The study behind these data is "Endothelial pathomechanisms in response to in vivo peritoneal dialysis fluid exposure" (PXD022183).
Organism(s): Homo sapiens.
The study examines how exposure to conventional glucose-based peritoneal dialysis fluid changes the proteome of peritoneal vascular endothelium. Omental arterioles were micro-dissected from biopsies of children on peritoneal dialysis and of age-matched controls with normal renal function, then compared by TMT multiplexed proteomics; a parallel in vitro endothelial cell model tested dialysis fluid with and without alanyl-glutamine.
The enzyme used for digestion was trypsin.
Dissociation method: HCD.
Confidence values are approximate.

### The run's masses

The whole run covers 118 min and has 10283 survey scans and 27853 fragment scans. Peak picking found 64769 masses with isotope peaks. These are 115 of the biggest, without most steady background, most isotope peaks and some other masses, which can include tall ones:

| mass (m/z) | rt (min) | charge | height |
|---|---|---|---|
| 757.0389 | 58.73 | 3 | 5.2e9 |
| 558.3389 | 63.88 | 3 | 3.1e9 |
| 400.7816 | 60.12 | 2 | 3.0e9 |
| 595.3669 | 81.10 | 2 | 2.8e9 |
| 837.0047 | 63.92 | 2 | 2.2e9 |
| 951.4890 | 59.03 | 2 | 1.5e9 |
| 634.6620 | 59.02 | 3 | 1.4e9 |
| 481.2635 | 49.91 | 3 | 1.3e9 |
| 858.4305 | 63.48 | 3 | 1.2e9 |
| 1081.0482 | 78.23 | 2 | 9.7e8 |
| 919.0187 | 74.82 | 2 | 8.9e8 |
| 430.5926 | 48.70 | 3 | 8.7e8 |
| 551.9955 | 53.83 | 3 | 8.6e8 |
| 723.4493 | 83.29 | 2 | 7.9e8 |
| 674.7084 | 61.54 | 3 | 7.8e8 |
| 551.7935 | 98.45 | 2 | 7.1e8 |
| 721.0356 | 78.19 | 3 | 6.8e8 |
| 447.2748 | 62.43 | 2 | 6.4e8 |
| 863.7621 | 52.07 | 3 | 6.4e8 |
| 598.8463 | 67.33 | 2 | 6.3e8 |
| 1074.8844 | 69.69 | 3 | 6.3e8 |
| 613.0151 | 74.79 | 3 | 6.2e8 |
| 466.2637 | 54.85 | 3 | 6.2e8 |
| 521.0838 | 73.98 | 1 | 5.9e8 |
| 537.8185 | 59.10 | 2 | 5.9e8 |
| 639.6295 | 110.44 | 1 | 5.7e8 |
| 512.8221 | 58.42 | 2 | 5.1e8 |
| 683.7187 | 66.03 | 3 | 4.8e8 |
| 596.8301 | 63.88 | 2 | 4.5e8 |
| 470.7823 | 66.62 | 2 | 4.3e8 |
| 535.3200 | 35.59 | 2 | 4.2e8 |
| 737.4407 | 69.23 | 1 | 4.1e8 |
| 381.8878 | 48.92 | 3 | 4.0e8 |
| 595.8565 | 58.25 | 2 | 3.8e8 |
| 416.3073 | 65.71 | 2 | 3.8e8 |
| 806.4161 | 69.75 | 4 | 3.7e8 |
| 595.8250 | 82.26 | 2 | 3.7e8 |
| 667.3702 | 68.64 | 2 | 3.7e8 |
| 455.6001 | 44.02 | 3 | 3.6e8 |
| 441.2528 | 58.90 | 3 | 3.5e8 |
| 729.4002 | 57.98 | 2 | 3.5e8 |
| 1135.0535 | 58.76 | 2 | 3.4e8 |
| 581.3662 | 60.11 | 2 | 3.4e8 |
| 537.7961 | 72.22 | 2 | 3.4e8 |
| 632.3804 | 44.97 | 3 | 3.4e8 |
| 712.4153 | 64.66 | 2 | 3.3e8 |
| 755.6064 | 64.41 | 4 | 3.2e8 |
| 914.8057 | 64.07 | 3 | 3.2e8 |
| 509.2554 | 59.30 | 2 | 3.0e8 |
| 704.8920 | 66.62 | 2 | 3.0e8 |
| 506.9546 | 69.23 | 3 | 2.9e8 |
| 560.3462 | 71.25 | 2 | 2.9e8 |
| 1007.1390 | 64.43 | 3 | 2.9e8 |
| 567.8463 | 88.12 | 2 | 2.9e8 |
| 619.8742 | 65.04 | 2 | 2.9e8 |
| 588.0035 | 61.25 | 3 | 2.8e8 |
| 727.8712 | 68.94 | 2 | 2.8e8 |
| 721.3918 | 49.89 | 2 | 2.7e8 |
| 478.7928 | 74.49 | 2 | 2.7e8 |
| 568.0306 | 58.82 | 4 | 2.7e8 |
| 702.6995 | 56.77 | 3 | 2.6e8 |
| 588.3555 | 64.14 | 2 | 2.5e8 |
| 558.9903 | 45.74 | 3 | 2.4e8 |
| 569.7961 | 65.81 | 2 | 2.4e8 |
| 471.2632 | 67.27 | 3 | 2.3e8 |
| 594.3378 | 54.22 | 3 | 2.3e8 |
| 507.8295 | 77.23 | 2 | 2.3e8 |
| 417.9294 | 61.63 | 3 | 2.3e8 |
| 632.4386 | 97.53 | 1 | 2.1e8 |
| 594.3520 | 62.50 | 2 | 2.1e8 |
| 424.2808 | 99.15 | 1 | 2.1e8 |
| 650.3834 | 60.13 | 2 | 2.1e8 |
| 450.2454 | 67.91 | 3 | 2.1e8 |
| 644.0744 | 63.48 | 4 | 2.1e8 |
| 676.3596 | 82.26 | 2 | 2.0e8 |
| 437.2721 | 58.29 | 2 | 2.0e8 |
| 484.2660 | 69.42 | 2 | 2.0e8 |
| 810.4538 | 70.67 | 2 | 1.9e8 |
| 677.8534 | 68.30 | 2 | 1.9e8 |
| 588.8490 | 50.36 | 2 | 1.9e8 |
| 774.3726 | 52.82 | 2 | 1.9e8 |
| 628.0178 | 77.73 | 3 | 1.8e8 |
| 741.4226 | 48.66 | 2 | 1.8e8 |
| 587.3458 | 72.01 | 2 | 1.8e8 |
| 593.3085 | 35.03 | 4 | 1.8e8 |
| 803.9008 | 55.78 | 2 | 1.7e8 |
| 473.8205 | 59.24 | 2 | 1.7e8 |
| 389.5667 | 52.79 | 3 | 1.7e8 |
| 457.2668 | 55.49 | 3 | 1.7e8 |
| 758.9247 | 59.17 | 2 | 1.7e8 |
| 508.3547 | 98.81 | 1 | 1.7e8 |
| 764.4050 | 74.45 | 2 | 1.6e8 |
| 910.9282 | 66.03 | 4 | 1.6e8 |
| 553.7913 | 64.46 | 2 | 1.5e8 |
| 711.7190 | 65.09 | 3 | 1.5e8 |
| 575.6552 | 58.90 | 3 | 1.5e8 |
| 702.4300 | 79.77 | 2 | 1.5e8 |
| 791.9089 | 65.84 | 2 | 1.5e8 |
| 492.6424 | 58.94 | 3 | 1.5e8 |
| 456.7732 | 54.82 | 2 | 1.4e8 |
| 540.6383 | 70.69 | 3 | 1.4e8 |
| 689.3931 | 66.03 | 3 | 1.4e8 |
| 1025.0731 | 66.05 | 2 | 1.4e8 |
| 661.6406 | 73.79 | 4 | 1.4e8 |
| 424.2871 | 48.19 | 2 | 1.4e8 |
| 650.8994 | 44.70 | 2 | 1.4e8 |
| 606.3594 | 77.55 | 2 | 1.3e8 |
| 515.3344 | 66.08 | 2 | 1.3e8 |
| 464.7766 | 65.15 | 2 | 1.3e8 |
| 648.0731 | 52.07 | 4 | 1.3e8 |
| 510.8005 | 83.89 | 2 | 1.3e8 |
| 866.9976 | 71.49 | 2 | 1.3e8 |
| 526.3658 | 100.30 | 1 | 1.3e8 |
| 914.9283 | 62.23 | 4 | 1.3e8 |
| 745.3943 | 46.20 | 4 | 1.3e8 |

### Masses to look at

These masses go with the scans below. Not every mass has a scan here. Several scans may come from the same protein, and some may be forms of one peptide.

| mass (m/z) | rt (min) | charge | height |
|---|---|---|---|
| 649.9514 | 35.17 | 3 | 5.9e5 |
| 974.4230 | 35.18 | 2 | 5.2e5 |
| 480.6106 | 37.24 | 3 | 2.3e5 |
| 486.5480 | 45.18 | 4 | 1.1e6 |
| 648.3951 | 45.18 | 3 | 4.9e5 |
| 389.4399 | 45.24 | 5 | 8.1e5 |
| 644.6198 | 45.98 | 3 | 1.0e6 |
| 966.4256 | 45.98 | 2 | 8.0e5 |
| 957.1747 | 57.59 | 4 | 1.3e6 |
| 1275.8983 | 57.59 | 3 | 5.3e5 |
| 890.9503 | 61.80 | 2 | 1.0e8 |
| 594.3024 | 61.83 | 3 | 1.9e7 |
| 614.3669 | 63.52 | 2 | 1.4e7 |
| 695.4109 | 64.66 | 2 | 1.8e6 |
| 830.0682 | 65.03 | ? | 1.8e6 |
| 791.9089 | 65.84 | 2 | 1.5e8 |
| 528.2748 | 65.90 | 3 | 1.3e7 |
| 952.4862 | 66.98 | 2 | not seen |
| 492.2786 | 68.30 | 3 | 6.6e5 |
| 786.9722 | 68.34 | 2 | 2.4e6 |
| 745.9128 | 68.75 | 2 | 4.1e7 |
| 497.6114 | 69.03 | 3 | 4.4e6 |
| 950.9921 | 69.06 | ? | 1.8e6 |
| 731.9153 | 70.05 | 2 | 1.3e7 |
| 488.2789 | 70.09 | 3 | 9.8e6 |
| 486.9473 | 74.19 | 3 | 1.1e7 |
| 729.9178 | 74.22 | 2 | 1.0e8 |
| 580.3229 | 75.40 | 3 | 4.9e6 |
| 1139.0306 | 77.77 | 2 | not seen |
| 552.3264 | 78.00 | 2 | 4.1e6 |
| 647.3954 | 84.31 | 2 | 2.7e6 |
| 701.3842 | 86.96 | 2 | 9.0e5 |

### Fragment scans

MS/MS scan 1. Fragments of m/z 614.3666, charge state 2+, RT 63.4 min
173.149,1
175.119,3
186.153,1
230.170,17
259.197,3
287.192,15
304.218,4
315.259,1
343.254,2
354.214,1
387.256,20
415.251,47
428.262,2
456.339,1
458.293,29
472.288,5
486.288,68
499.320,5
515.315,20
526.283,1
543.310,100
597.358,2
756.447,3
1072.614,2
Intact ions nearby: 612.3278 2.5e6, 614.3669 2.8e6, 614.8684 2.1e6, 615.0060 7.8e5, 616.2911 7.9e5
Proposed peptide: [TMT6plex]-LLQGDTPVR
Conf.: fairly confident, 90%
Fragment matches: 175.119 is y1, 230.170 is whole tag, 315.259 is a1, 343.254 is b1, 354.214 is y3-NH3, 456.339 is b2, 472.288 is y4, 756.447 is b5

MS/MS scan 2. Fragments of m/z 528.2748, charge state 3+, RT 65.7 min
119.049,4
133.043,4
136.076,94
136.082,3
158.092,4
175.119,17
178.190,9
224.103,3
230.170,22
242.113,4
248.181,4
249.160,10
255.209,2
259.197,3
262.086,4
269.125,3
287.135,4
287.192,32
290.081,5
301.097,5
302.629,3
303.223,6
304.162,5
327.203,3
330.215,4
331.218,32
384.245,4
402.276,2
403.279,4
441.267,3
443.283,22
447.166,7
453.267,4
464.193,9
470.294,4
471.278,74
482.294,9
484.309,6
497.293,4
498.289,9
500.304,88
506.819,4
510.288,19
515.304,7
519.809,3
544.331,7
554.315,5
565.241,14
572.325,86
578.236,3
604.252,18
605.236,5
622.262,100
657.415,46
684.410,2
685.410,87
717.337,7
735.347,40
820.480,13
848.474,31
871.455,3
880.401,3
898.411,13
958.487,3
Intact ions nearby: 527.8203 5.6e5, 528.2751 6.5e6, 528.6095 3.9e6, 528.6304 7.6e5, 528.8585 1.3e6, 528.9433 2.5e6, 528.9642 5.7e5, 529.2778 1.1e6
Proposed peptide: [TMT6plex]-TPSGLYLGTC[Carbamidomethyl]ER
Conf.: confident, 99%
Fragment matches: 133.043 is imm. C(cam), 136.076 is imm. Y, 158.092 is y1-NH3, 175.119 is y1, 224.103 is int(PSG-H2O), 230.170 is whole tag, 242.113 is int(PSG), 262.086 is int(TC[Carbamidomethyl]), 287.135 is y2-NH3, 290.081 is int(C[Carbamidomethyl]E), 302.629 is y5-H2O 2+, 303.223 is a1, 304.162 is y2, 331.218 is b1, 447.166 is y3-NH3, 464.193 is y3, 497.293 is b3-H2O, 515.304 is b3, 544.331 is a4, 554.315 is b4-H2O, 565.241 is y4, 572.325 is b4, 604.252 is y5-H2O, 605.236 is y5-NH3, 622.262 is y5, 657.415 is a5, 685.410 is b5, 717.337 is y6-H2O, 735.347 is y6, 820.480 is a6, 848.474 is b6, 880.401 is y7-H2O, 898.411 is y7

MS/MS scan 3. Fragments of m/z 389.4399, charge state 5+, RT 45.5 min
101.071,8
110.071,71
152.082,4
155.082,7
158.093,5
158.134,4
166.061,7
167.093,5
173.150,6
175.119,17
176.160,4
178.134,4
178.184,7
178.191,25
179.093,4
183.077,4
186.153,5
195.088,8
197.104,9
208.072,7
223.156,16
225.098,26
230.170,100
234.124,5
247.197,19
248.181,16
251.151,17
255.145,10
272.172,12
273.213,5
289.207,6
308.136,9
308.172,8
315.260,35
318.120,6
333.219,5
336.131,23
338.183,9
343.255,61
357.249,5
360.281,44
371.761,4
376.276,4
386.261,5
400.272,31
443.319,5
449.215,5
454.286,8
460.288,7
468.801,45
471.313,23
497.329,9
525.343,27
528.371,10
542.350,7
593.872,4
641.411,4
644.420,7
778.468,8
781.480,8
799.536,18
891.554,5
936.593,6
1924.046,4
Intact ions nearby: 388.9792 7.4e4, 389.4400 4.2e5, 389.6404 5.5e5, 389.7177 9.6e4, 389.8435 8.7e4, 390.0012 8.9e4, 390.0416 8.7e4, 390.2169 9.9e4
Proposed peptide: [TMT6plex]-LQAQSHLHGIK[TMT6plex]PR
Conf.: confident, 99%
Fragment matches: 101.071 is imm. Q, 110.071 is imm. H, 158.093 is y1-NH3, 167.093 is int(HG-CO), 175.119 is y1, 195.088 is int(HG), 197.104 is int(SH-CO), 223.156 is int(HL-CO), 225.098 is int(SH), 230.170 is whole tag, 251.151 is int(HL), 255.145 is y2-NH3, 272.172 is y2, 308.172 is int(LHG), 315.260 is a1, 338.183 is int(SHL), 343.255 is b1, 371.761 is y4 2+, 400.272 is y5 2+, 443.319 is a2, 454.286 is b2-NH3, 460.288 is y6-NH3 2+, 468.801 is y6 2+, 471.313 is b2, 525.343 is y7 2+, 528.371 is int(GIK[TMT6plex]), 542.350 is b3, 593.872 is y8 2+, 799.536 is y5, 936.593 is y6

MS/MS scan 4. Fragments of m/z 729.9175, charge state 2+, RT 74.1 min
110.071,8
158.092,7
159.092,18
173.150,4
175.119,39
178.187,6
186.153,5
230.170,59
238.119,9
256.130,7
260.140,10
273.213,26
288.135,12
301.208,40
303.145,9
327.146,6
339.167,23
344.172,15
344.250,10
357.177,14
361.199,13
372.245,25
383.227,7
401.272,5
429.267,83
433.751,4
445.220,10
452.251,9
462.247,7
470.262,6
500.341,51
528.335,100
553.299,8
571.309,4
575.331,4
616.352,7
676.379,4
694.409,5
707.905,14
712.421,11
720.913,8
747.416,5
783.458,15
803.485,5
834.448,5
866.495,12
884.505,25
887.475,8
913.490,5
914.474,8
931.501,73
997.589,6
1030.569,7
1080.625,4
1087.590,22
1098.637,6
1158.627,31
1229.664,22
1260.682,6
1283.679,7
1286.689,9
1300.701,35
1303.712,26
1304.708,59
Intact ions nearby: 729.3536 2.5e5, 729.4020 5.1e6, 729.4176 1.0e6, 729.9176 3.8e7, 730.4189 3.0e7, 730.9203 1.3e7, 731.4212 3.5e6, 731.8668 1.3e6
Proposed peptide: [TMT6plex]-AAGVPSATITWR
Conf.: confident, 99%
Fragment matches: 158.092 is y1-NH3, 159.092 is imm. W, 175.119 is y1, 230.170 is whole tag, 238.119 is int(PSA-H2O), 256.130 is int(PSA), 260.140 is int(TW-CO), 273.213 is a1, 288.135 is int(TW), 301.208 is b1, 344.172 is y2-NH3, 344.250 is a2, 357.177 is int(PSAT), 361.199 is y2, 372.245 is b2, 401.272 is a3, 429.267 is b3, 445.220 is y3-NH3, 462.247 is y3, 470.262 is int(PSATI), 500.341 is a4, 528.335 is b4, 571.309 is y11-NH3 2+, 575.331 is y4, 676.379 is y5, 694.409 is b6-H2O, 712.421 is b6, 720.913 is prec-H2O 2+, 747.416 is y6, 783.458 is b7, 834.448 is y7, 866.495 is b8-H2O, 884.505 is b8, 913.490 is y8-H2O, 914.474 is y8-NH3, 931.501 is y8, 997.589 is b9, 1030.569 is y9, 1080.625 is b10-H2O, 1087.590 is y10, 1098.637 is b10, 1158.627 is y11

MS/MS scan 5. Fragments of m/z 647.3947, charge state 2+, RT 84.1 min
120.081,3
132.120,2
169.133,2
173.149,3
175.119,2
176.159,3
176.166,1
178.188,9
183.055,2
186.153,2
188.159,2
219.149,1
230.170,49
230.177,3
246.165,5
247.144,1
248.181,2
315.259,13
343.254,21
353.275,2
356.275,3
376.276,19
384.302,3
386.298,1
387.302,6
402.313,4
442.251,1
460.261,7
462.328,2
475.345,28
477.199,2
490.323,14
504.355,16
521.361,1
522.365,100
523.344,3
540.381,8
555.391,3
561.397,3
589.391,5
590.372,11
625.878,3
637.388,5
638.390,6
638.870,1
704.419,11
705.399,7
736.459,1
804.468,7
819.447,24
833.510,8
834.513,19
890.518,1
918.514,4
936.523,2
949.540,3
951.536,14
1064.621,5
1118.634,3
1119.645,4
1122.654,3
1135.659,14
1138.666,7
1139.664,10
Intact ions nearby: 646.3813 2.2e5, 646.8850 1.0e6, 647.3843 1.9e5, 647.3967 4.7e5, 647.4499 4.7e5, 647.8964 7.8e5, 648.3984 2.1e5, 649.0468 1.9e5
Proposed peptide: [TMT6plex]-IFVDDVK[TMT6plex]
Conf.: confident, 99%
Fragment matches: 120.081 is imm. F, 230.170 is whole tag, 315.259 is a1, 343.254 is b1, 376.276 is y1, 462.328 is a2, 475.345 is y2, 477.199 is int(FVDD), 490.323 is b2, 561.397 is a3, 589.391 is b3, 590.372 is y3, 638.390 is prec-H2O 2+, 704.419 is b4, 705.399 is y4, 804.468 is y5, 819.447 is b5, 890.518 is a6, 918.514 is b6, 951.536 is y6

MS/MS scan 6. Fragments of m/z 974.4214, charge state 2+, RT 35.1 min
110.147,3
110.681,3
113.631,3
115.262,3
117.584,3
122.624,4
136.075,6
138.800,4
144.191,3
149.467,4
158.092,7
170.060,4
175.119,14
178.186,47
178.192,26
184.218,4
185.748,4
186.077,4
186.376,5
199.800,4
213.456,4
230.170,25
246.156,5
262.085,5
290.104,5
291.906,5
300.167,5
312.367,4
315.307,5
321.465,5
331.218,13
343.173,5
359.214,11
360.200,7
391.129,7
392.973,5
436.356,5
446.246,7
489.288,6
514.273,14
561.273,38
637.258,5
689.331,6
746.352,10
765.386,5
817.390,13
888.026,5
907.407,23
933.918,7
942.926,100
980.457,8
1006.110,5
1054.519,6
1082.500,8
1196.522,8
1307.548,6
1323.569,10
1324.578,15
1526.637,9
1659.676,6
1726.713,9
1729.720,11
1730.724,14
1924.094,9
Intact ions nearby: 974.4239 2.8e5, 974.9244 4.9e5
Proposed peptide: [TMT6plex]-ESDQGAYTC[Carbamidomethyl]EAM[Oxidation]NAR
Conf.: confident, 99%
Fragment matches: 136.075 is imm. Y, 158.092 is y1-NH3, 175.119 is y1, 230.170 is whole tag, 246.156 is y2, 331.218 is a1, 343.173 is y3-NH3, 359.214 is b1, 360.200 is y3, 391.129 is int(TC[Carbamidomethyl]E), 446.246 is b2, 514.273 is y5-CH4SO, 561.273 is b3, 689.331 is b4, 746.352 is b5, 817.390 is b6, 980.457 is b7, 1323.569 is y12-CH4SO, 1324.578 is y12-CH4SO 13C

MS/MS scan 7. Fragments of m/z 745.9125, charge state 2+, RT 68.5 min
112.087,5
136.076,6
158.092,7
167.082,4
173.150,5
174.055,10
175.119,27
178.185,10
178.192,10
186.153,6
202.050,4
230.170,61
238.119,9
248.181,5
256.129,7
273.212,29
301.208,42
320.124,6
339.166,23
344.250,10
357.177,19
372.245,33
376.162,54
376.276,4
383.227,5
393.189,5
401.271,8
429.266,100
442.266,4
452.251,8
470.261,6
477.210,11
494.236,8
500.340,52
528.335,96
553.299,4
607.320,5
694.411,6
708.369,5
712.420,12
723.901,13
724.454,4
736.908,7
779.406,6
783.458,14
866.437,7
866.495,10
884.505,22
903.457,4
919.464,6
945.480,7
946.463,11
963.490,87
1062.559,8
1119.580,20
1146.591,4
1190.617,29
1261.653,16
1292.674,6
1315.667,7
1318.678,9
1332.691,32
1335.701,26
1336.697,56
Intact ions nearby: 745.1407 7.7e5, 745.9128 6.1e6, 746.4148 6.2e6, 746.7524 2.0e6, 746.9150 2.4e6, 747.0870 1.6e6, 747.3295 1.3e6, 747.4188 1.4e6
Against scan 4, the neutral mass is about 31.99 Da heavier. Recurring here: scan 4's b1, b2, b3, b4, b6, b7, b8 and y1. Shifted by that mass: that scan's y2 to 393.189, y3 to 494.236, y4 to 607.320, y5 to 708.369, y6 to 779.406.
Proposed peptide: [TMT6plex]-AAGVPSATITW[Dioxidation]R
Conf.: fairly confident, 90%
Fragment matches: 112.087 is imm. R-NH3, 158.092 is y1-NH3, 175.119 is y1, 230.170 is whole tag, 238.119 is int(PSA-H2O), 256.129 is int(PSA), 273.212 is a1, 301.208 is b1, 320.124 is int(TW[Dioxidation]), 344.250 is a2, 357.177 is int(PSAT), 372.245 is b2, 376.162 is y2-NH3, 393.189 is y2, 401.271 is a3, 429.266 is b3, 470.261 is int(PSATI), 477.210 is y3-NH3, 494.236 is y3, 500.340 is a4, 528.335 is b4, 607.320 is y4, 694.411 is b6-H2O, 708.369 is y5, 712.420 is b6, 736.908 is prec-H2O 2+, 779.406 is y6, 783.458 is b7, 866.437 is y7, 866.495 is b8-H2O, 884.505 is b8, 945.480 is y8-H2O, 946.463 is y8-NH3, 963.490 is y8, 1062.559 is y9, 1119.580 is y10, 1190.617 is y11

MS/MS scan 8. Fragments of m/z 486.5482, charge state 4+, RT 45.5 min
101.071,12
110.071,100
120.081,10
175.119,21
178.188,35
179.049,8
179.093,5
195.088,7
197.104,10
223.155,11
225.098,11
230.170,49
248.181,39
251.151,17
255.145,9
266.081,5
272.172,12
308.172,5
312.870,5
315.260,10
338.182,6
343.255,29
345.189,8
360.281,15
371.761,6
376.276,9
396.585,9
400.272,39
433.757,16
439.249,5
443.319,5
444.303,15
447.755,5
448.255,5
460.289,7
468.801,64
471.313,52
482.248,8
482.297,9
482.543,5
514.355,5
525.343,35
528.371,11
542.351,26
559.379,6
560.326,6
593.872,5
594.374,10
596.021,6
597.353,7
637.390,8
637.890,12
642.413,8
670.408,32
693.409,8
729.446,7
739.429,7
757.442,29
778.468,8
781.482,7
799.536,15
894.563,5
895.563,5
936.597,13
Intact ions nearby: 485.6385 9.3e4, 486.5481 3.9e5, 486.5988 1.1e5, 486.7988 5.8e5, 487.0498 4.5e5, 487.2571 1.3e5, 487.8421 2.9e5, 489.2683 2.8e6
Same neutral mass as scan 3, in a different charge state and at about the same time. Recurring here: that scan's y2, y4 2+, y5, y5 2+, y6, y6 2+, y7 2+ and y8 2+.
Proposed peptide: [TMT6plex]-LQAQSHLHGIK[TMT6plex]PR
Conf.: confident, 99%
Fragment matches: 101.071 is imm. Q, 110.071 is imm. H, 175.119 is y1, 195.088 is int(HG), 197.104 is int(SH-CO), 223.155 is int(HL-CO), 225.098 is int(SH), 230.170 is whole tag, 251.151 is int(HL), 255.145 is y2-NH3, 272.172 is y2, 308.172 is int(LHG), 312.870 is y6 3+, 315.260 is a1, 338.182 is int(SHL), 343.255 is b1, 371.761 is y4 2+, 400.272 is y5 2+, 443.319 is a2, 447.755 is b6 2+, 448.255 is b6 2+ 13C, 460.289 is y6-NH3 2+, 468.801 is y6 2+, 471.313 is b2, 482.297 is prec-NH3 4+, 482.543 is prec-NH3 4+ 13C, 514.355 is a3, 525.343 is y7 2+, 528.371 is int(GIK[TMT6plex]), 542.351 is b3, 593.872 is y8 2+, 637.390 is y9 2+, 642.413 is a4, 670.408 is b4, 729.446 is a5, 739.429 is b5-H2O, 757.442 is b5, 799.536 is y5, 936.597 is y6

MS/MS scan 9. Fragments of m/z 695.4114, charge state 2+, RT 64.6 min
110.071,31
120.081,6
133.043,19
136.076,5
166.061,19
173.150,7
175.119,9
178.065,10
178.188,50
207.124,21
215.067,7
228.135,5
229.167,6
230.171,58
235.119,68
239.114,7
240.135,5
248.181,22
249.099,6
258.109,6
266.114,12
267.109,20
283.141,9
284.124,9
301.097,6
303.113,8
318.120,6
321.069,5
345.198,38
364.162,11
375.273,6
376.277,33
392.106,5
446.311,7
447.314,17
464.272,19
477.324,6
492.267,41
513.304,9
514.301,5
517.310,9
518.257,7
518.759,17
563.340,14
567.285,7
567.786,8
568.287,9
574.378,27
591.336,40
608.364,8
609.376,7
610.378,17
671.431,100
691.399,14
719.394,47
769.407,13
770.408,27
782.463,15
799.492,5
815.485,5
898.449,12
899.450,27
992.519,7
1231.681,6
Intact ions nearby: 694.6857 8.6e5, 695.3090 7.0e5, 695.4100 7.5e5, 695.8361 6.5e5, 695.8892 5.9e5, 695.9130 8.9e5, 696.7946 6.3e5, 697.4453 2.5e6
Proposed peptide: [TMT6plex]-DFVQPPTK[TMT6plex]
Conf.: confident, 99%
Fragment matches: 120.081 is imm. F, 230.171 is whole tag, 345.198 is b1, 376.277 is y1, 464.272 is a2, 477.324 is y2, 492.267 is b2, 563.340 is a3, 574.378 is y3, 591.336 is b3, 671.431 is y4, 691.399 is a4, 719.394 is b4, 782.463 is y5-NH3, 799.492 is y5

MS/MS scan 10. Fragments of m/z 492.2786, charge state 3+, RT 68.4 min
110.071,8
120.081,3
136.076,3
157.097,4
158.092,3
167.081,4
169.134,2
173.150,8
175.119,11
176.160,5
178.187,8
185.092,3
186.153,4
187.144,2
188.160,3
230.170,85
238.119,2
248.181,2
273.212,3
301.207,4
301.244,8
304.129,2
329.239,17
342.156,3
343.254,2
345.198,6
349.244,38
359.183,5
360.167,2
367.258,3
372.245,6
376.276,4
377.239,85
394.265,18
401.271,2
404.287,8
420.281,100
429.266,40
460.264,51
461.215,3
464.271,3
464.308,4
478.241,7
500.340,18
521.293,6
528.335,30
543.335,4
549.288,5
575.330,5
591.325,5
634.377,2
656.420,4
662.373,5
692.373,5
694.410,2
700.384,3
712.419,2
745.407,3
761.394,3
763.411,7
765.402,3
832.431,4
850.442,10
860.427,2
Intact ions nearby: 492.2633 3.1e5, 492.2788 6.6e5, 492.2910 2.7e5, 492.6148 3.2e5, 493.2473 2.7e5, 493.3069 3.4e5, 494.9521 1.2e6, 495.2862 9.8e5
Relative to scan 4, the neutral mass is about 15.99 Da heavier. Shared peaks include scan 4's b1, b2, b3, b4, b6 and y1. Shifted by that mass: scan 4's y3 to 478.241, y4 to 591.325, y5 to 692.373, y6 to 763.411, y7 to 850.442.
Proposed peptide: [TMT6plex]-AAGVPSATITW[Oxidation]R
Conf.: leaning, 75%
Fragment matches: 158.092 is y1-NH3, 175.119 is y1, 230.170 is whole tag, 273.212 is a1, 301.207 is b1, 359.183 is y2-H2O, 360.167 is y2-NH3, 372.245 is b2, 401.271 is a3, 429.266 is b3, 461.215 is y3-NH3, 478.241 is y3, 500.340 is a4, 528.335 is b4, 591.325 is y4, 692.373 is y5, 694.410 is b6-H2O, 712.419 is b6, 763.411 is y6, 832.431 is y7-H2O, 850.442 is y7

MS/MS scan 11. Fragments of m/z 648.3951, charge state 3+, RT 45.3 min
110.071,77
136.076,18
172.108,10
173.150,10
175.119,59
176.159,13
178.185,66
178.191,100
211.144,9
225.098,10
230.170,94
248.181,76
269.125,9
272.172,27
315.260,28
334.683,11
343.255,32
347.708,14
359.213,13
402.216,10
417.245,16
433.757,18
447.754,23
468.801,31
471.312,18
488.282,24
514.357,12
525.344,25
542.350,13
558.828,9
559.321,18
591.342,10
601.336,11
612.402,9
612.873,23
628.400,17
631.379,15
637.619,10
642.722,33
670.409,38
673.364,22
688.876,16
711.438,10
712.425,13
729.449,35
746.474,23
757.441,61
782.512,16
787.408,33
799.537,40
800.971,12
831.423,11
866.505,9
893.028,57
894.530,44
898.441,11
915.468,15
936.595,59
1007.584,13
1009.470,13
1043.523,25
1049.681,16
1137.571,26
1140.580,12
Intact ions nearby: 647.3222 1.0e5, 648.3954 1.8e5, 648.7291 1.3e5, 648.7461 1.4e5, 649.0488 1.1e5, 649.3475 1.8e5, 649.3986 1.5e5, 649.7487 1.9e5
Same neutral mass as scan 8, in a different charge state and at about the same time. The peaks in common include scan 8's b5, b6 2+, y1, y2, y5, y6, y6 2+ and y7 2+.
Proposed peptide: [TMT6plex]-LQAQSHLHGIK[TMT6plex]PR
Conf.: confident, 99%
Fragment matches: 110.071 is imm. H, 175.119 is y1, 230.170 is whole tag, 272.172 is y2, 315.260 is a1, 343.255 is b1, 447.754 is b6 2+, 468.801 is y6 2+, 471.312 is b2, 514.357 is a3, 525.344 is y7 2+, 542.350 is b3, 601.336 is b9 2+, 612.402 is y3-NH3, 642.722 is prec-NH3 3+, 670.409 is b4, 729.449 is a5, 757.441 is b5, 782.512 is y5-NH3, 799.537 is y5, 800.971 is y12 2+, 936.595 is y6, 1007.584 is b7, 1049.681 is y7

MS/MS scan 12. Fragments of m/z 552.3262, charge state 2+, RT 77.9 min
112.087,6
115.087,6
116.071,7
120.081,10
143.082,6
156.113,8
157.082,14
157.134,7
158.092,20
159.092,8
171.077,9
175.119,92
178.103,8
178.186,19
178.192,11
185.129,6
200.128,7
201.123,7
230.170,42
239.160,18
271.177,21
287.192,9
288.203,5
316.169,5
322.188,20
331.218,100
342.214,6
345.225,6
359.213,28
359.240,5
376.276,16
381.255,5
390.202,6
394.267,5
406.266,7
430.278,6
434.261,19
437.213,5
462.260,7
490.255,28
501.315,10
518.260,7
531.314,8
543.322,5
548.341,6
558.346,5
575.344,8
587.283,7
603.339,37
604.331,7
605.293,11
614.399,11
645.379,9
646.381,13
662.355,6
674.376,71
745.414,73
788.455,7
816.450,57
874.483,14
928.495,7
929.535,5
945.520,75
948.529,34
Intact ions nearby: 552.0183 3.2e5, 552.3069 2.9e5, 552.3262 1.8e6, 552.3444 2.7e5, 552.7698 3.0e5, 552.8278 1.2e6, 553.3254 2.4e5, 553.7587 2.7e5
Proposed peptide: [TMT6plex]-EMLAAALR
Conf.: confident, 99%
Fragment matches: 112.087 is imm. R-NH3, 115.087 is int(AA-CO), 143.082 is int(AA), 157.134 is int(LA-CO), 158.092 is y1-NH3, 175.119 is y1, 185.129 is int(LA), 230.170 is whole tag, 271.177 is y2-NH3, 288.203 is y2, 316.169 is int(MLA), 331.218 is a1, 342.214 is y3-NH3, 359.213 is b1, 359.240 is y3, 430.278 is y4, 462.260 is a2, 490.255 is b2, 501.315 is y5, 543.322 is prec-H2O 2+, 575.344 is a3, 603.339 is b3, 614.399 is y6, 646.381 is a4, 674.376 is b4, 745.414 is b5, 788.455 is a6, 816.450 is b6, 929.535 is b7

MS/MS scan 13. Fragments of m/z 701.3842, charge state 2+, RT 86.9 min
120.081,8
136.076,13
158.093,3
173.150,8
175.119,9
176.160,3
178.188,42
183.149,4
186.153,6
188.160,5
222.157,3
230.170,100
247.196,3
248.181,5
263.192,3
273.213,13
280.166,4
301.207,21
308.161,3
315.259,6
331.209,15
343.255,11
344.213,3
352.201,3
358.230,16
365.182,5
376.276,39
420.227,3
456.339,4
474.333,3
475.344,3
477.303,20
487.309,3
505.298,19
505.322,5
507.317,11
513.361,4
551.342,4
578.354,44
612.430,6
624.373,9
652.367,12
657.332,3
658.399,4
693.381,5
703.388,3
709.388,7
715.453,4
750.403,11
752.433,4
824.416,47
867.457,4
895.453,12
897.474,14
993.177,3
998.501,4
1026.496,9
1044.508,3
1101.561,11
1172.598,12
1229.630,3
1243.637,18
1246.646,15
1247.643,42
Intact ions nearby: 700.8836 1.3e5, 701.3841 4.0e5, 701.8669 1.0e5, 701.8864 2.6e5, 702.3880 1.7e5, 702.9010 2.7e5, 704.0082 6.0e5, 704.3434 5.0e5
Proposed peptide: [TMT6plex]-AGFFGDAMK[TMT6plex]
Conf.: confident, 99%
Fragment matches: 120.081 is imm. F, 230.170 is whole tag, 273.213 is a1, 301.207 is b1, 358.230 is b2, 376.276 is y1, 477.303 is a3, 505.298 is b3, 507.317 is y2, 578.354 is y3, 624.373 is a4, 652.367 is b4, 693.381 is y4, 709.388 is b5, 750.403 is y5, 824.416 is b6, 867.457 is a7, 895.453 is b7, 897.474 is y6, 998.501 is a8, 1026.496 is b8, 1101.561 is y8

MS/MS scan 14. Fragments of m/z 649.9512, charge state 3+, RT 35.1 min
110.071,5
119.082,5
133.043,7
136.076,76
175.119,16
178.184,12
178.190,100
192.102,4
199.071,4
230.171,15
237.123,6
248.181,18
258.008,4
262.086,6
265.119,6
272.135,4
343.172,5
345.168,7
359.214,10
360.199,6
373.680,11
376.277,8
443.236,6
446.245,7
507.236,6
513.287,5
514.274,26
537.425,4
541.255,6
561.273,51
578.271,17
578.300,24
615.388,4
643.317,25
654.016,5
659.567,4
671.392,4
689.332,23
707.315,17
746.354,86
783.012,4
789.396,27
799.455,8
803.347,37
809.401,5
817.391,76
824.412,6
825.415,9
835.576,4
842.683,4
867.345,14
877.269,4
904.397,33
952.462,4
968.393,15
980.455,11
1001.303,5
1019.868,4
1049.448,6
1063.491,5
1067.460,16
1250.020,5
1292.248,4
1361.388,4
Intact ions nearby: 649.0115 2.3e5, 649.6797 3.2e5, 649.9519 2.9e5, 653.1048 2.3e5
The same neutral mass as scan 6, in a different charge state and at about the same time. The peaks in common include scan 6's b2, b3, b4, b5, b6, b7, y1 and y3.
Proposed peptide: [TMT6plex]-ESDQGAYTC[Carbamidomethyl]EAM[Oxidation]NAR
Conf.: confident, 99%
Fragment matches: 133.043 is imm. C(cam), 136.076 is imm. Y, 175.119 is y1, 230.171 is whole tag, 237.123 is int(YT-CO), 262.086 is int(TC[Carbamidomethyl]), 265.119 is int(YT), 343.172 is y3-NH3, 359.214 is b1, 360.199 is y3, 443.236 is y4-CH4SO, 446.245 is b2, 507.236 is y4, 514.274 is y5-CH4SO, 561.273 is b3, 578.271 is y5, 643.317 is y6-CH4SO, 689.332 is b4, 707.315 is y6, 746.354 is b5, 789.396 is a6, 803.347 is y7-CH4SO, 817.391 is b6, 867.345 is y7, 904.397 is y8-CH4SO, 952.462 is a7, 968.393 is y8, 980.455 is b7, 1063.491 is b8-H2O, 1067.460 is y9-CH4SO

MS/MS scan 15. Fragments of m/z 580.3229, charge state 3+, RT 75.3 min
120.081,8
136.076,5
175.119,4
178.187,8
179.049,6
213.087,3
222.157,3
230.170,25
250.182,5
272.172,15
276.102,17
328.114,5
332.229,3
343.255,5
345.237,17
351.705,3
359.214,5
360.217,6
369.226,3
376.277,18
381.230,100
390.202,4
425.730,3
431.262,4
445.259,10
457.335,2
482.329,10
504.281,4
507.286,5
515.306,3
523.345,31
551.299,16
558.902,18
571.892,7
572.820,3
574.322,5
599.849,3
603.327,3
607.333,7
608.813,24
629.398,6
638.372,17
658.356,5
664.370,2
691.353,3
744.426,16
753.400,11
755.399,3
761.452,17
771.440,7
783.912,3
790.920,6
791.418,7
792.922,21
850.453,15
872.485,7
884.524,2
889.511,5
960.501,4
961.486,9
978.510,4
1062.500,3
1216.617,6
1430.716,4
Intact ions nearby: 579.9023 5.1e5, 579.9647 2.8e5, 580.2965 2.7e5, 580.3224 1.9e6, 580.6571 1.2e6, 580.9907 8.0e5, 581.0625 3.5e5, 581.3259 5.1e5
Proposed peptide: [TMT6plex]-LRFDQPDDFK[TMT6plex]
Conf.: confident, 99%
Fragment matches: 120.081 is imm. F, 213.087 is int(PD), 230.170 is whole tag, 250.182 is b2 2+, 328.114 is int(PDD), 343.255 is b1, 376.277 is y1, 381.230 is b4 2+, 425.730 is y5 2+, 445.259 is b5 2+, 482.329 is b2-NH3, 523.345 is y2, 551.299 is b7 2+, 574.322 is prec-H2O 3+, 608.813 is b8 2+, 629.398 is b3-NH3, 638.372 is y3, 744.426 is b4-NH3, 753.400 is y4, 761.452 is b4, 850.453 is y5, 872.485 is b5-NH3, 889.511 is b5, 960.501 is y6-H2O, 961.486 is y6-NH3, 978.510 is y6, 1216.617 is b8

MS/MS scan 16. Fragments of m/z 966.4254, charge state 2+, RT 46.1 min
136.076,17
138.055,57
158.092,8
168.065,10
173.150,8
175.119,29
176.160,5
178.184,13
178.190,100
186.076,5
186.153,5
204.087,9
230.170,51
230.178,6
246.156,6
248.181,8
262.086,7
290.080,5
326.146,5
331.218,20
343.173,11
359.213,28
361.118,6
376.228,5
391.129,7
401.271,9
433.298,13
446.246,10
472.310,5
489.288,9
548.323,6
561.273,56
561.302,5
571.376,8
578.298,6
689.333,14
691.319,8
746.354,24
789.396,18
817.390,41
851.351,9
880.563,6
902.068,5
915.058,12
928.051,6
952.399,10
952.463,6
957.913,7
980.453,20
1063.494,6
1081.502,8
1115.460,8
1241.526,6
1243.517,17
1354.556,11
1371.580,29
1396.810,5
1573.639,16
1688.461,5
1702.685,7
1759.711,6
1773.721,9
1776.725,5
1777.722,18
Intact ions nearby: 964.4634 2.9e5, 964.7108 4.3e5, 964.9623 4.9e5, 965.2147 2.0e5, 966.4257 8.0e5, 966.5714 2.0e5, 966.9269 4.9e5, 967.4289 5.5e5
Against scan 6, this peptide measures about 15.99 Da lighter. Recurring here: scan 6's b2, b3, b4, b5, b6, b7, y1 and y2.
Proposed peptide: [TMT6plex]-ESDQGAYTC[Carbamidomethyl]EAMNAR
Conf.: confident, 99%
Fragment matches: 136.076 is imm. Y, 158.092 is y1-NH3, 175.119 is y1, 230.170 is whole tag, 246.156 is y2, 262.086 is int(TC[Carbamidomethyl]), 290.080 is int(C[Carbamidomethyl]E), 331.218 is a1, 343.173 is y3-NH3, 359.213 is b1, 361.118 is int(C[Carbamidomethyl]EA), 391.129 is int(TC[Carbamidomethyl]E), 446.246 is b2, 561.273 is b3, 689.333 is b4, 691.319 is y6, 746.354 is b5, 789.396 is a6, 817.390 is b6, 851.351 is y7, 952.399 is y8, 952.463 is a7, 957.913 is prec-NH3 2+, 980.453 is b7, 1063.494 is b8-H2O, 1081.502 is b8, 1115.460 is y9, 1241.526 is b9, 1243.517 is y11, 1354.556 is y12-NH3, 1371.580 is y12, 1573.639 is y14

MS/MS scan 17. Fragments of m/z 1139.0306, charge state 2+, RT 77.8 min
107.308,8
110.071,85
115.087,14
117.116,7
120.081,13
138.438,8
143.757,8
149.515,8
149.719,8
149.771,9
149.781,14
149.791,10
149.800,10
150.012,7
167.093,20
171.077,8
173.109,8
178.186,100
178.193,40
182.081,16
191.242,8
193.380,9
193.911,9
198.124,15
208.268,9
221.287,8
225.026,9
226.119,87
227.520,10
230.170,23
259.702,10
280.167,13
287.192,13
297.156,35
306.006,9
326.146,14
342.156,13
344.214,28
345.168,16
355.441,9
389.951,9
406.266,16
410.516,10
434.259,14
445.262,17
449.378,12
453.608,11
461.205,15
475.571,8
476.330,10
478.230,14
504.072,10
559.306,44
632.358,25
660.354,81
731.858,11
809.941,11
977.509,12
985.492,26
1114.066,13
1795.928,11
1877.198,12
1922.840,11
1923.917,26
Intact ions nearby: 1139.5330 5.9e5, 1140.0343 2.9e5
Proposed peptide: [TMT6plex]-NTNTPNNWDTAFGHPQAY
Conf.: leaning, 80%
Fragment matches: 110.071 is imm. H, 120.081 is imm. F, 182.081 is y1, 230.170 is whole tag, 297.156 is int(PQA), 326.146 is int(PNN), 342.156 is int(FGH), 344.214 is b1, 445.262 is b2, 461.205 is y4-NH3, 478.230 is y4, 559.306 is b3, 632.358 is a4, 660.354 is b4, 985.492 is b7

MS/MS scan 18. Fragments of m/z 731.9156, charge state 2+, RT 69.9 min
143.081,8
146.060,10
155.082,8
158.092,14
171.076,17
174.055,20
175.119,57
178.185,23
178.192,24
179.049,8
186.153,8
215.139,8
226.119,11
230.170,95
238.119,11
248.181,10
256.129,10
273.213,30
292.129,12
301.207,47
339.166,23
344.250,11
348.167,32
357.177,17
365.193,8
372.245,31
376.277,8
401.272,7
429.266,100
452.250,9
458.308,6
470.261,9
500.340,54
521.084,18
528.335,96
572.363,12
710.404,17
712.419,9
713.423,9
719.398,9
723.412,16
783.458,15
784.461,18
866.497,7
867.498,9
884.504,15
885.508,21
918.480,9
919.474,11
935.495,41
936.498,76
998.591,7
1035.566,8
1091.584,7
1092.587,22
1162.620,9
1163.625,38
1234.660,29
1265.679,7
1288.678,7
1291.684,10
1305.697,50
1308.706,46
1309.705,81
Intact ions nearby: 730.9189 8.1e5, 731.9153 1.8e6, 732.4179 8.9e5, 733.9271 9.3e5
Compared with scan 4, the neutral mass is about 4.00 Da heavier. Recurring here: that scan's b1, b2, b3, b4, b6, b7, b8 and y1. Moved by the same mass: that scan's y2 to 365.193, y8 to 935.495, y10 to 1091.584, y11 to 1162.620.
Proposed peptide: [TMT6plex]-AAGVPSATITW[Trp->Kynurenin]R
Conf.: fairly confident, 90%
Fragment matches: 158.092 is y1-NH3, 175.119 is y1, 230.170 is whole tag, 238.119 is int(PSA-H2O), 256.129 is int(PSA), 273.213 is a1, 301.207 is b1, 344.250 is a2, 348.167 is y2-NH3, 357.177 is int(PSAT), 365.193 is y2, 372.245 is b2, 401.272 is a3, 429.266 is b3, 470.261 is int(PSATI), 500.340 is a4, 528.335 is b4, 712.419 is b6, 783.458 is b7, 866.497 is b8-H2O, 884.504 is b8, 935.495 is y8, 1091.584 is y10, 1162.620 is y11

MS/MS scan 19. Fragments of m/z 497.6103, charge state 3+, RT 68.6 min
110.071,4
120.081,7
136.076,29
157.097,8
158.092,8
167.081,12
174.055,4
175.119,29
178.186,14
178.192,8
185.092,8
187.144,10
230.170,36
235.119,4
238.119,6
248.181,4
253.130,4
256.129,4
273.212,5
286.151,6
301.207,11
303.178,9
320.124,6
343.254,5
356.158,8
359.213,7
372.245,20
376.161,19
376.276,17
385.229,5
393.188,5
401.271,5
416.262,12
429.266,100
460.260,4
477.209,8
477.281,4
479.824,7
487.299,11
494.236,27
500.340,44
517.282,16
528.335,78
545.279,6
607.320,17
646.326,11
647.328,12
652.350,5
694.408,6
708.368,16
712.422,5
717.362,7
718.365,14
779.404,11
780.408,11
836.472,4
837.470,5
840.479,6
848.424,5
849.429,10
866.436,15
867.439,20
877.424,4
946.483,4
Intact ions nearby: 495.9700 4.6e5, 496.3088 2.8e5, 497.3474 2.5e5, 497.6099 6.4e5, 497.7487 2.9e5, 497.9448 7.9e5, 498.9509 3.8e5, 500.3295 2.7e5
Same neutral mass as scan 7, in a different charge state and at about the same time. The peaks in common include scan 7's b6, y1, y2, y3, y4, y5, y6 and y7.
Proposed peptide: [TMT6plex]-AAGVPSATITW[Dioxidation]R
Conf.: fairly confident, 90%
Fragment matches: 157.097 is int(GV), 158.092 is y1-NH3, 167.081 is int(PS-H2O), 175.119 is y1, 185.092 is int(PS), 230.170 is whole tag, 238.119 is int(PSA-H2O), 256.129 is int(PSA), 273.212 is a1, 301.207 is b1, 320.124 is int(TW[Dioxidation]), 372.245 is b2, 376.161 is y2-NH3, 393.188 is y2, 401.271 is a3, 429.266 is b3, 477.209 is y3-NH3, 494.236 is y3, 500.340 is a4, 528.335 is b4, 607.320 is y4, 694.408 is b6-H2O, 708.368 is y5, 712.422 is b6, 779.404 is y6, 780.408 is y6 13C, 848.424 is y7-H2O, 866.436 is y7

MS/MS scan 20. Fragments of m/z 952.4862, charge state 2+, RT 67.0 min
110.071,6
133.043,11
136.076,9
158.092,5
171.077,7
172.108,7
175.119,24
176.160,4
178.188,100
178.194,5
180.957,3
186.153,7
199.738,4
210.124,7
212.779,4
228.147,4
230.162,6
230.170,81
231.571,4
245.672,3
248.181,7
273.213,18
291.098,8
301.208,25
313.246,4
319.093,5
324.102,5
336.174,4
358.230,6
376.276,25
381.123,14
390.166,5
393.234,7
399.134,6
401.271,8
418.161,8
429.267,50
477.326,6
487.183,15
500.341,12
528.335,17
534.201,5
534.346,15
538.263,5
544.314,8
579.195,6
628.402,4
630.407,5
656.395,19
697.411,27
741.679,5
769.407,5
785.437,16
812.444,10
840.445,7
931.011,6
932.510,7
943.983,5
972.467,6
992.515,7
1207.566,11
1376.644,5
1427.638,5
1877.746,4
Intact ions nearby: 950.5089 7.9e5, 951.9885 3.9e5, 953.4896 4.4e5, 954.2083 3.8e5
Proposed peptide: [TMT6plex]-AQVQEFC[Carbamidomethyl]DYGTK[TMT6plex]
Conf.: confident, 99%
Fragment matches: 133.043 is imm. C(cam), 136.076 is imm. Y, 230.170 is whole tag, 273.213 is a1, 301.208 is b1, 376.276 is y1, 401.271 is a2, 429.267 is b2, 477.326 is y2, 500.341 is a3, 528.335 is b3, 534.346 is y3, 628.402 is a4, 656.395 is b4, 697.411 is y4, 785.437 is b5, 812.444 is y5, 932.510 is b6, 972.467 is y6, 1207.566 is b8, 1376.644 is y9, 1427.638 is b10

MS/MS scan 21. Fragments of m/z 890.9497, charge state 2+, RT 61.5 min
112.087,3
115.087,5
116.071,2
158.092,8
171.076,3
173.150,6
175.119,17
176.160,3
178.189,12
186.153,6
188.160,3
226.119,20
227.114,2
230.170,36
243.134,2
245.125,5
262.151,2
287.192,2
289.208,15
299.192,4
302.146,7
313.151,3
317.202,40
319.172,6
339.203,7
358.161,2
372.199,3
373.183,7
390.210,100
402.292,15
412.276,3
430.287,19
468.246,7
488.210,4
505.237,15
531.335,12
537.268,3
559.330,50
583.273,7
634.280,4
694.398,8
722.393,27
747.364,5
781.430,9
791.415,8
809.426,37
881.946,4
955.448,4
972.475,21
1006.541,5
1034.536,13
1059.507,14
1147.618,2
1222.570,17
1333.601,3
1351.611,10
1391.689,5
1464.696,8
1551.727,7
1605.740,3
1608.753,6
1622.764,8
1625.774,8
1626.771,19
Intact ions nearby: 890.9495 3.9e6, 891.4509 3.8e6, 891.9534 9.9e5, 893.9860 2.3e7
Proposed peptide: [TMT6plex]-SIEYSPQLEDAGSR
Conf.: confident, 99%
Fragment matches: 112.087 is imm. R-NH3, 158.092 is y1-NH3, 175.119 is y1, 226.119 is int(PQ), 230.170 is whole tag, 243.134 is int(IE), 245.125 is y2-NH3, 262.151 is y2, 289.208 is a1, 302.146 is y3-NH3, 313.151 is int(SPQ), 317.202 is b1, 319.172 is y3, 339.203 is int(PQL), 358.161 is int(LED), 372.199 is y4-H2O, 373.183 is y4-NH3, 390.210 is y4, 402.292 is a2, 412.276 is b2-H2O, 430.287 is b2, 468.246 is int(PQLE), 488.210 is y5-NH3, 505.237 is y5, 531.335 is a3, 559.330 is b3, 583.273 is int(PQLED), 634.280 is y6, 694.398 is a4, 722.393 is b4, 747.364 is y7, 781.430 is a5, 791.415 is b5-H2O, 809.426 is b5, 881.946 is prec-H2O 2+, 955.448 is y9-NH3, 972.475 is y9, 1006.541 is a7, 1034.536 is b7, 1059.507 is y10, 1147.618 is b8, 1222.570 is y11, 1333.601 is y12-H2O, 1351.611 is y12, 1391.689 is b10, 1464.696 is y13

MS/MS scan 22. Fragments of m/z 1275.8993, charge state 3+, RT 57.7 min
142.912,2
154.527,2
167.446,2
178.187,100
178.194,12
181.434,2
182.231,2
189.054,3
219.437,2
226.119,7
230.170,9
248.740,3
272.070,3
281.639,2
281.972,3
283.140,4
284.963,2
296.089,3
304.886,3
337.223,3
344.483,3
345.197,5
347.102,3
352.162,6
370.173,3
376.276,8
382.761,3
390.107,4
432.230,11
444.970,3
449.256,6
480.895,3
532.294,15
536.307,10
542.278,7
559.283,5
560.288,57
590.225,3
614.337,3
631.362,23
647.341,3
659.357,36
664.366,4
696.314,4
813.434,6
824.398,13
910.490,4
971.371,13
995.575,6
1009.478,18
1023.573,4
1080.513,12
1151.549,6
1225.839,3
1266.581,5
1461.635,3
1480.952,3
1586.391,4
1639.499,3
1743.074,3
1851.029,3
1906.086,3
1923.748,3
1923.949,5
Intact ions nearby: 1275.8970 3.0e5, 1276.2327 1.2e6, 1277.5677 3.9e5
Proposed peptide: [TMT6plex]-DSQVPGPIGC[Carbamidomethyl]NC[Carbamidomethyl]DPQGSVSSQC[Carbamidomethyl]DAAGQC[Carbamidomethyl]QC[Carbamidomethyl]K[TMT6plex]
Conf.: confident, 99%
Fragment matches: 226.119 is int(PQ), 230.170 is whole tag, 283.140 is int(PQG), 345.197 is b1, 347.102 is int(C[Carbamidomethyl]DA), 370.173 is int(PQGS), 376.276 is y1, 390.107 is int(NC[Carbamidomethyl]D), 432.230 is b2, 532.294 is a3, 536.307 is y2, 542.278 is b3-H2O, 560.288 is b3, 631.362 is a4, 647.341 is y3-NH3, 659.357 is b4, 664.366 is y3, 813.434 is b6, 824.398 is y4, 910.490 is b7, 995.575 is a8, 1009.478 is y6, 1023.573 is b8, 1080.513 is y7, 1151.549 is y8, 1266.581 is y9

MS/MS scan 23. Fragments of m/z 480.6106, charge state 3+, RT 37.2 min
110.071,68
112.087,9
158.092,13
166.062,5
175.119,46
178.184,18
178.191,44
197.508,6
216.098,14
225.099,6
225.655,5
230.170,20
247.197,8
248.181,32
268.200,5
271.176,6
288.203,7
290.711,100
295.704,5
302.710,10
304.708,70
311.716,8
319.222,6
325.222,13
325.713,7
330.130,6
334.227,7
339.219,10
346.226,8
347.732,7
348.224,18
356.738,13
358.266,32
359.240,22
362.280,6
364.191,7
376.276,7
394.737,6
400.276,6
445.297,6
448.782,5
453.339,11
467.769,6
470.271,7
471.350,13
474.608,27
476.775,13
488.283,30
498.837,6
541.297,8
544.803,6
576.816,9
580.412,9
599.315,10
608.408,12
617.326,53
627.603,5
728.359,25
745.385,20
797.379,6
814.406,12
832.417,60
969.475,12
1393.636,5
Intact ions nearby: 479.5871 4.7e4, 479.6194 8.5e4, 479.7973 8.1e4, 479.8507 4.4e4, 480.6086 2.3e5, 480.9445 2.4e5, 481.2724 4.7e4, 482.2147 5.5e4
Proposed peptide: [TMT6plex]-KIHSQEEALR
Conf.: fairly confident, 95%
Fragment matches: 110.071 is imm. H, 112.087 is imm. R-NH3, 158.092 is y1-NH3, 175.119 is y1, 216.098 is int(SQ), 225.099 is int(HS), 230.170 is whole tag, 271.176 is y2-NH3, 288.203 is y2, 295.704 is b3-H2O 2+, 304.708 is b3 2+, 330.130 is int(EEA), 339.219 is b4-H2O 2+, 348.224 is b4 2+, 358.266 is b1, 359.240 is y3, 364.191 is y6-H2O 2+, 453.339 is b2-H2O, 467.769 is b6-H2O 2+, 470.271 is y4-H2O, 471.350 is b2, 474.608 is prec-H2O 3+, 476.775 is b6 2+, 488.283 is y4, 541.297 is b7 2+, 576.816 is b8 2+, 580.412 is a3, 599.315 is y5-H2O, 608.408 is b3, 617.326 is y5, 728.359 is y6-NH3, 745.385 is y6, 814.406 is y7-H2O, 832.417 is y7, 969.475 is y8

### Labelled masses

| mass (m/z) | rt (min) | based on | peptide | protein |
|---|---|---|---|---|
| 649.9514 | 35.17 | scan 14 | [TMT6plex]-ESDQGAYTC[Carbamidomethyl]EAM[Oxidation]NAR | HSPG2 |
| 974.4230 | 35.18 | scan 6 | [TMT6plex]-ESDQGAYTC[Carbamidomethyl]EAM[Oxidation]NAR | HSPG2 |
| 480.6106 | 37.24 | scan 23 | [TMT6plex]-KIHSQEEALR | PDXK |
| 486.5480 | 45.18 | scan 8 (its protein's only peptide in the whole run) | [TMT6plex]-LQAQSHLHGIK[TMT6plex]PR | UCP1 (rests on one peptide) |
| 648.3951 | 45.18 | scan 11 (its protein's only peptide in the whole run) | [TMT6plex]-LQAQSHLHGIK[TMT6plex]PR | UCP1 (rests on one peptide) |
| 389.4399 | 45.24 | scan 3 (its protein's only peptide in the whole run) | [TMT6plex]-LQAQSHLHGIK[TMT6plex]PR | UCP1 (rests on one peptide) |
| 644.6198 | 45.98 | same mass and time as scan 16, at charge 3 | [TMT6plex]-ESDQGAYTC[Carbamidomethyl]EAMNAR | HSPG2 |
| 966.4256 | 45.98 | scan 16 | [TMT6plex]-ESDQGAYTC[Carbamidomethyl]EAMNAR | HSPG2 |
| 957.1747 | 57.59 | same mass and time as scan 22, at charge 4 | [TMT6plex]-DSQVPGPIGC[Carbamidomethyl]NC[Carbamidomethyl]DPQGSVSSQC[Carbamidomethyl]DAAGQC[Carbamidomethyl]QC[Carbamidomethyl]K[TMT6plex] | HSPG2 |
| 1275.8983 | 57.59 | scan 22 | [TMT6plex]-DSQVPGPIGC[Carbamidomethyl]NC[Carbamidomethyl]DPQGSVSSQC[Carbamidomethyl]DAAGQC[Carbamidomethyl]QC[Carbamidomethyl]K[TMT6plex] | HSPG2 |
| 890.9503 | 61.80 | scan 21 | [TMT6plex]-SIEYSPQLEDAGSR | HSPG2 |
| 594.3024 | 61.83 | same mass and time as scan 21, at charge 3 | [TMT6plex]-SIEYSPQLEDAGSR | HSPG2 |
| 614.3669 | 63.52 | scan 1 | [TMT6plex]-LLQGDTPVR | POSTN |
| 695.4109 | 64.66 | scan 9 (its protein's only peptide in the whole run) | [TMT6plex]-DFVQPPTK[TMT6plex] | KNG1 (rests on one peptide) |
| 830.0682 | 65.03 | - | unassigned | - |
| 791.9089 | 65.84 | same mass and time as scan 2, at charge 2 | [TMT6plex]-TPSGLYLGTC[Carbamidomethyl]ER | HSPG2 |
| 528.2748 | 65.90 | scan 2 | [TMT6plex]-TPSGLYLGTC[Carbamidomethyl]ER | HSPG2 |
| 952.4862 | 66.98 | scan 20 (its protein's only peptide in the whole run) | [TMT6plex]-AQVQEFC[Carbamidomethyl]DYGTK[TMT6plex] | METTL3 (rests on one peptide) |
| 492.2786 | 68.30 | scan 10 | [TMT6plex]-AAGVPSATITW[Oxidation]R (uncertain) | HSPG2, if the peptide is right |
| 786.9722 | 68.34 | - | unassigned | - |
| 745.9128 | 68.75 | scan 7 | [TMT6plex]-AAGVPSATITW[Dioxidation]R | HSPG2 |
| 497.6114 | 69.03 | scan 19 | [TMT6plex]-AAGVPSATITW[Dioxidation]R | HSPG2 |
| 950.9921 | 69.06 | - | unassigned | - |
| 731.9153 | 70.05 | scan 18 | [TMT6plex]-AAGVPSATITW[Trp->Kynurenin]R | HSPG2 |
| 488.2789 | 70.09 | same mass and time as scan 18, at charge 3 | [TMT6plex]-AAGVPSATITW[Trp->Kynurenin]R | HSPG2 |
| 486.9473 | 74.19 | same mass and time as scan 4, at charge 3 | [TMT6plex]-AAGVPSATITWR | HSPG2 |
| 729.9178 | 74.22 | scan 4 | [TMT6plex]-AAGVPSATITWR | HSPG2 |
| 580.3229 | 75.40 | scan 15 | [TMT6plex]-LRFDQPDDFK[TMT6plex] | HSPG2 |
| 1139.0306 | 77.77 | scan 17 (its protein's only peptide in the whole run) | [TMT6plex]-NTNTPNNWDTAFGHPQAY (uncertain) | SNX9, if the peptide is right (rests on one peptide) |
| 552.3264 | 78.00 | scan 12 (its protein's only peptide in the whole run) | [TMT6plex]-EMLAAALR | TCEA1 (rests on one peptide) |
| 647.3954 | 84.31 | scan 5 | [TMT6plex]-IFVDDVK[TMT6plex] | SCRN1 |
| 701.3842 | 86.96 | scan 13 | [TMT6plex]-AGFFGDAMK[TMT6plex] | HSPG2 |

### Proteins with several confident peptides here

- Scans 2, 4, 6, 7, 13, 14, 15, 16, 18, 19, 21 and 22: 7 peptides of Basement membrane-specific heparan sulfate proteoglycan core protein (HSPG2, P98160). These scans cover residues 93-106, 471-485, 542-551, 797-805, 1147-1158, 1266-1296 and 1979-1990 of its 4391 residues. Scan 10 may belong here too.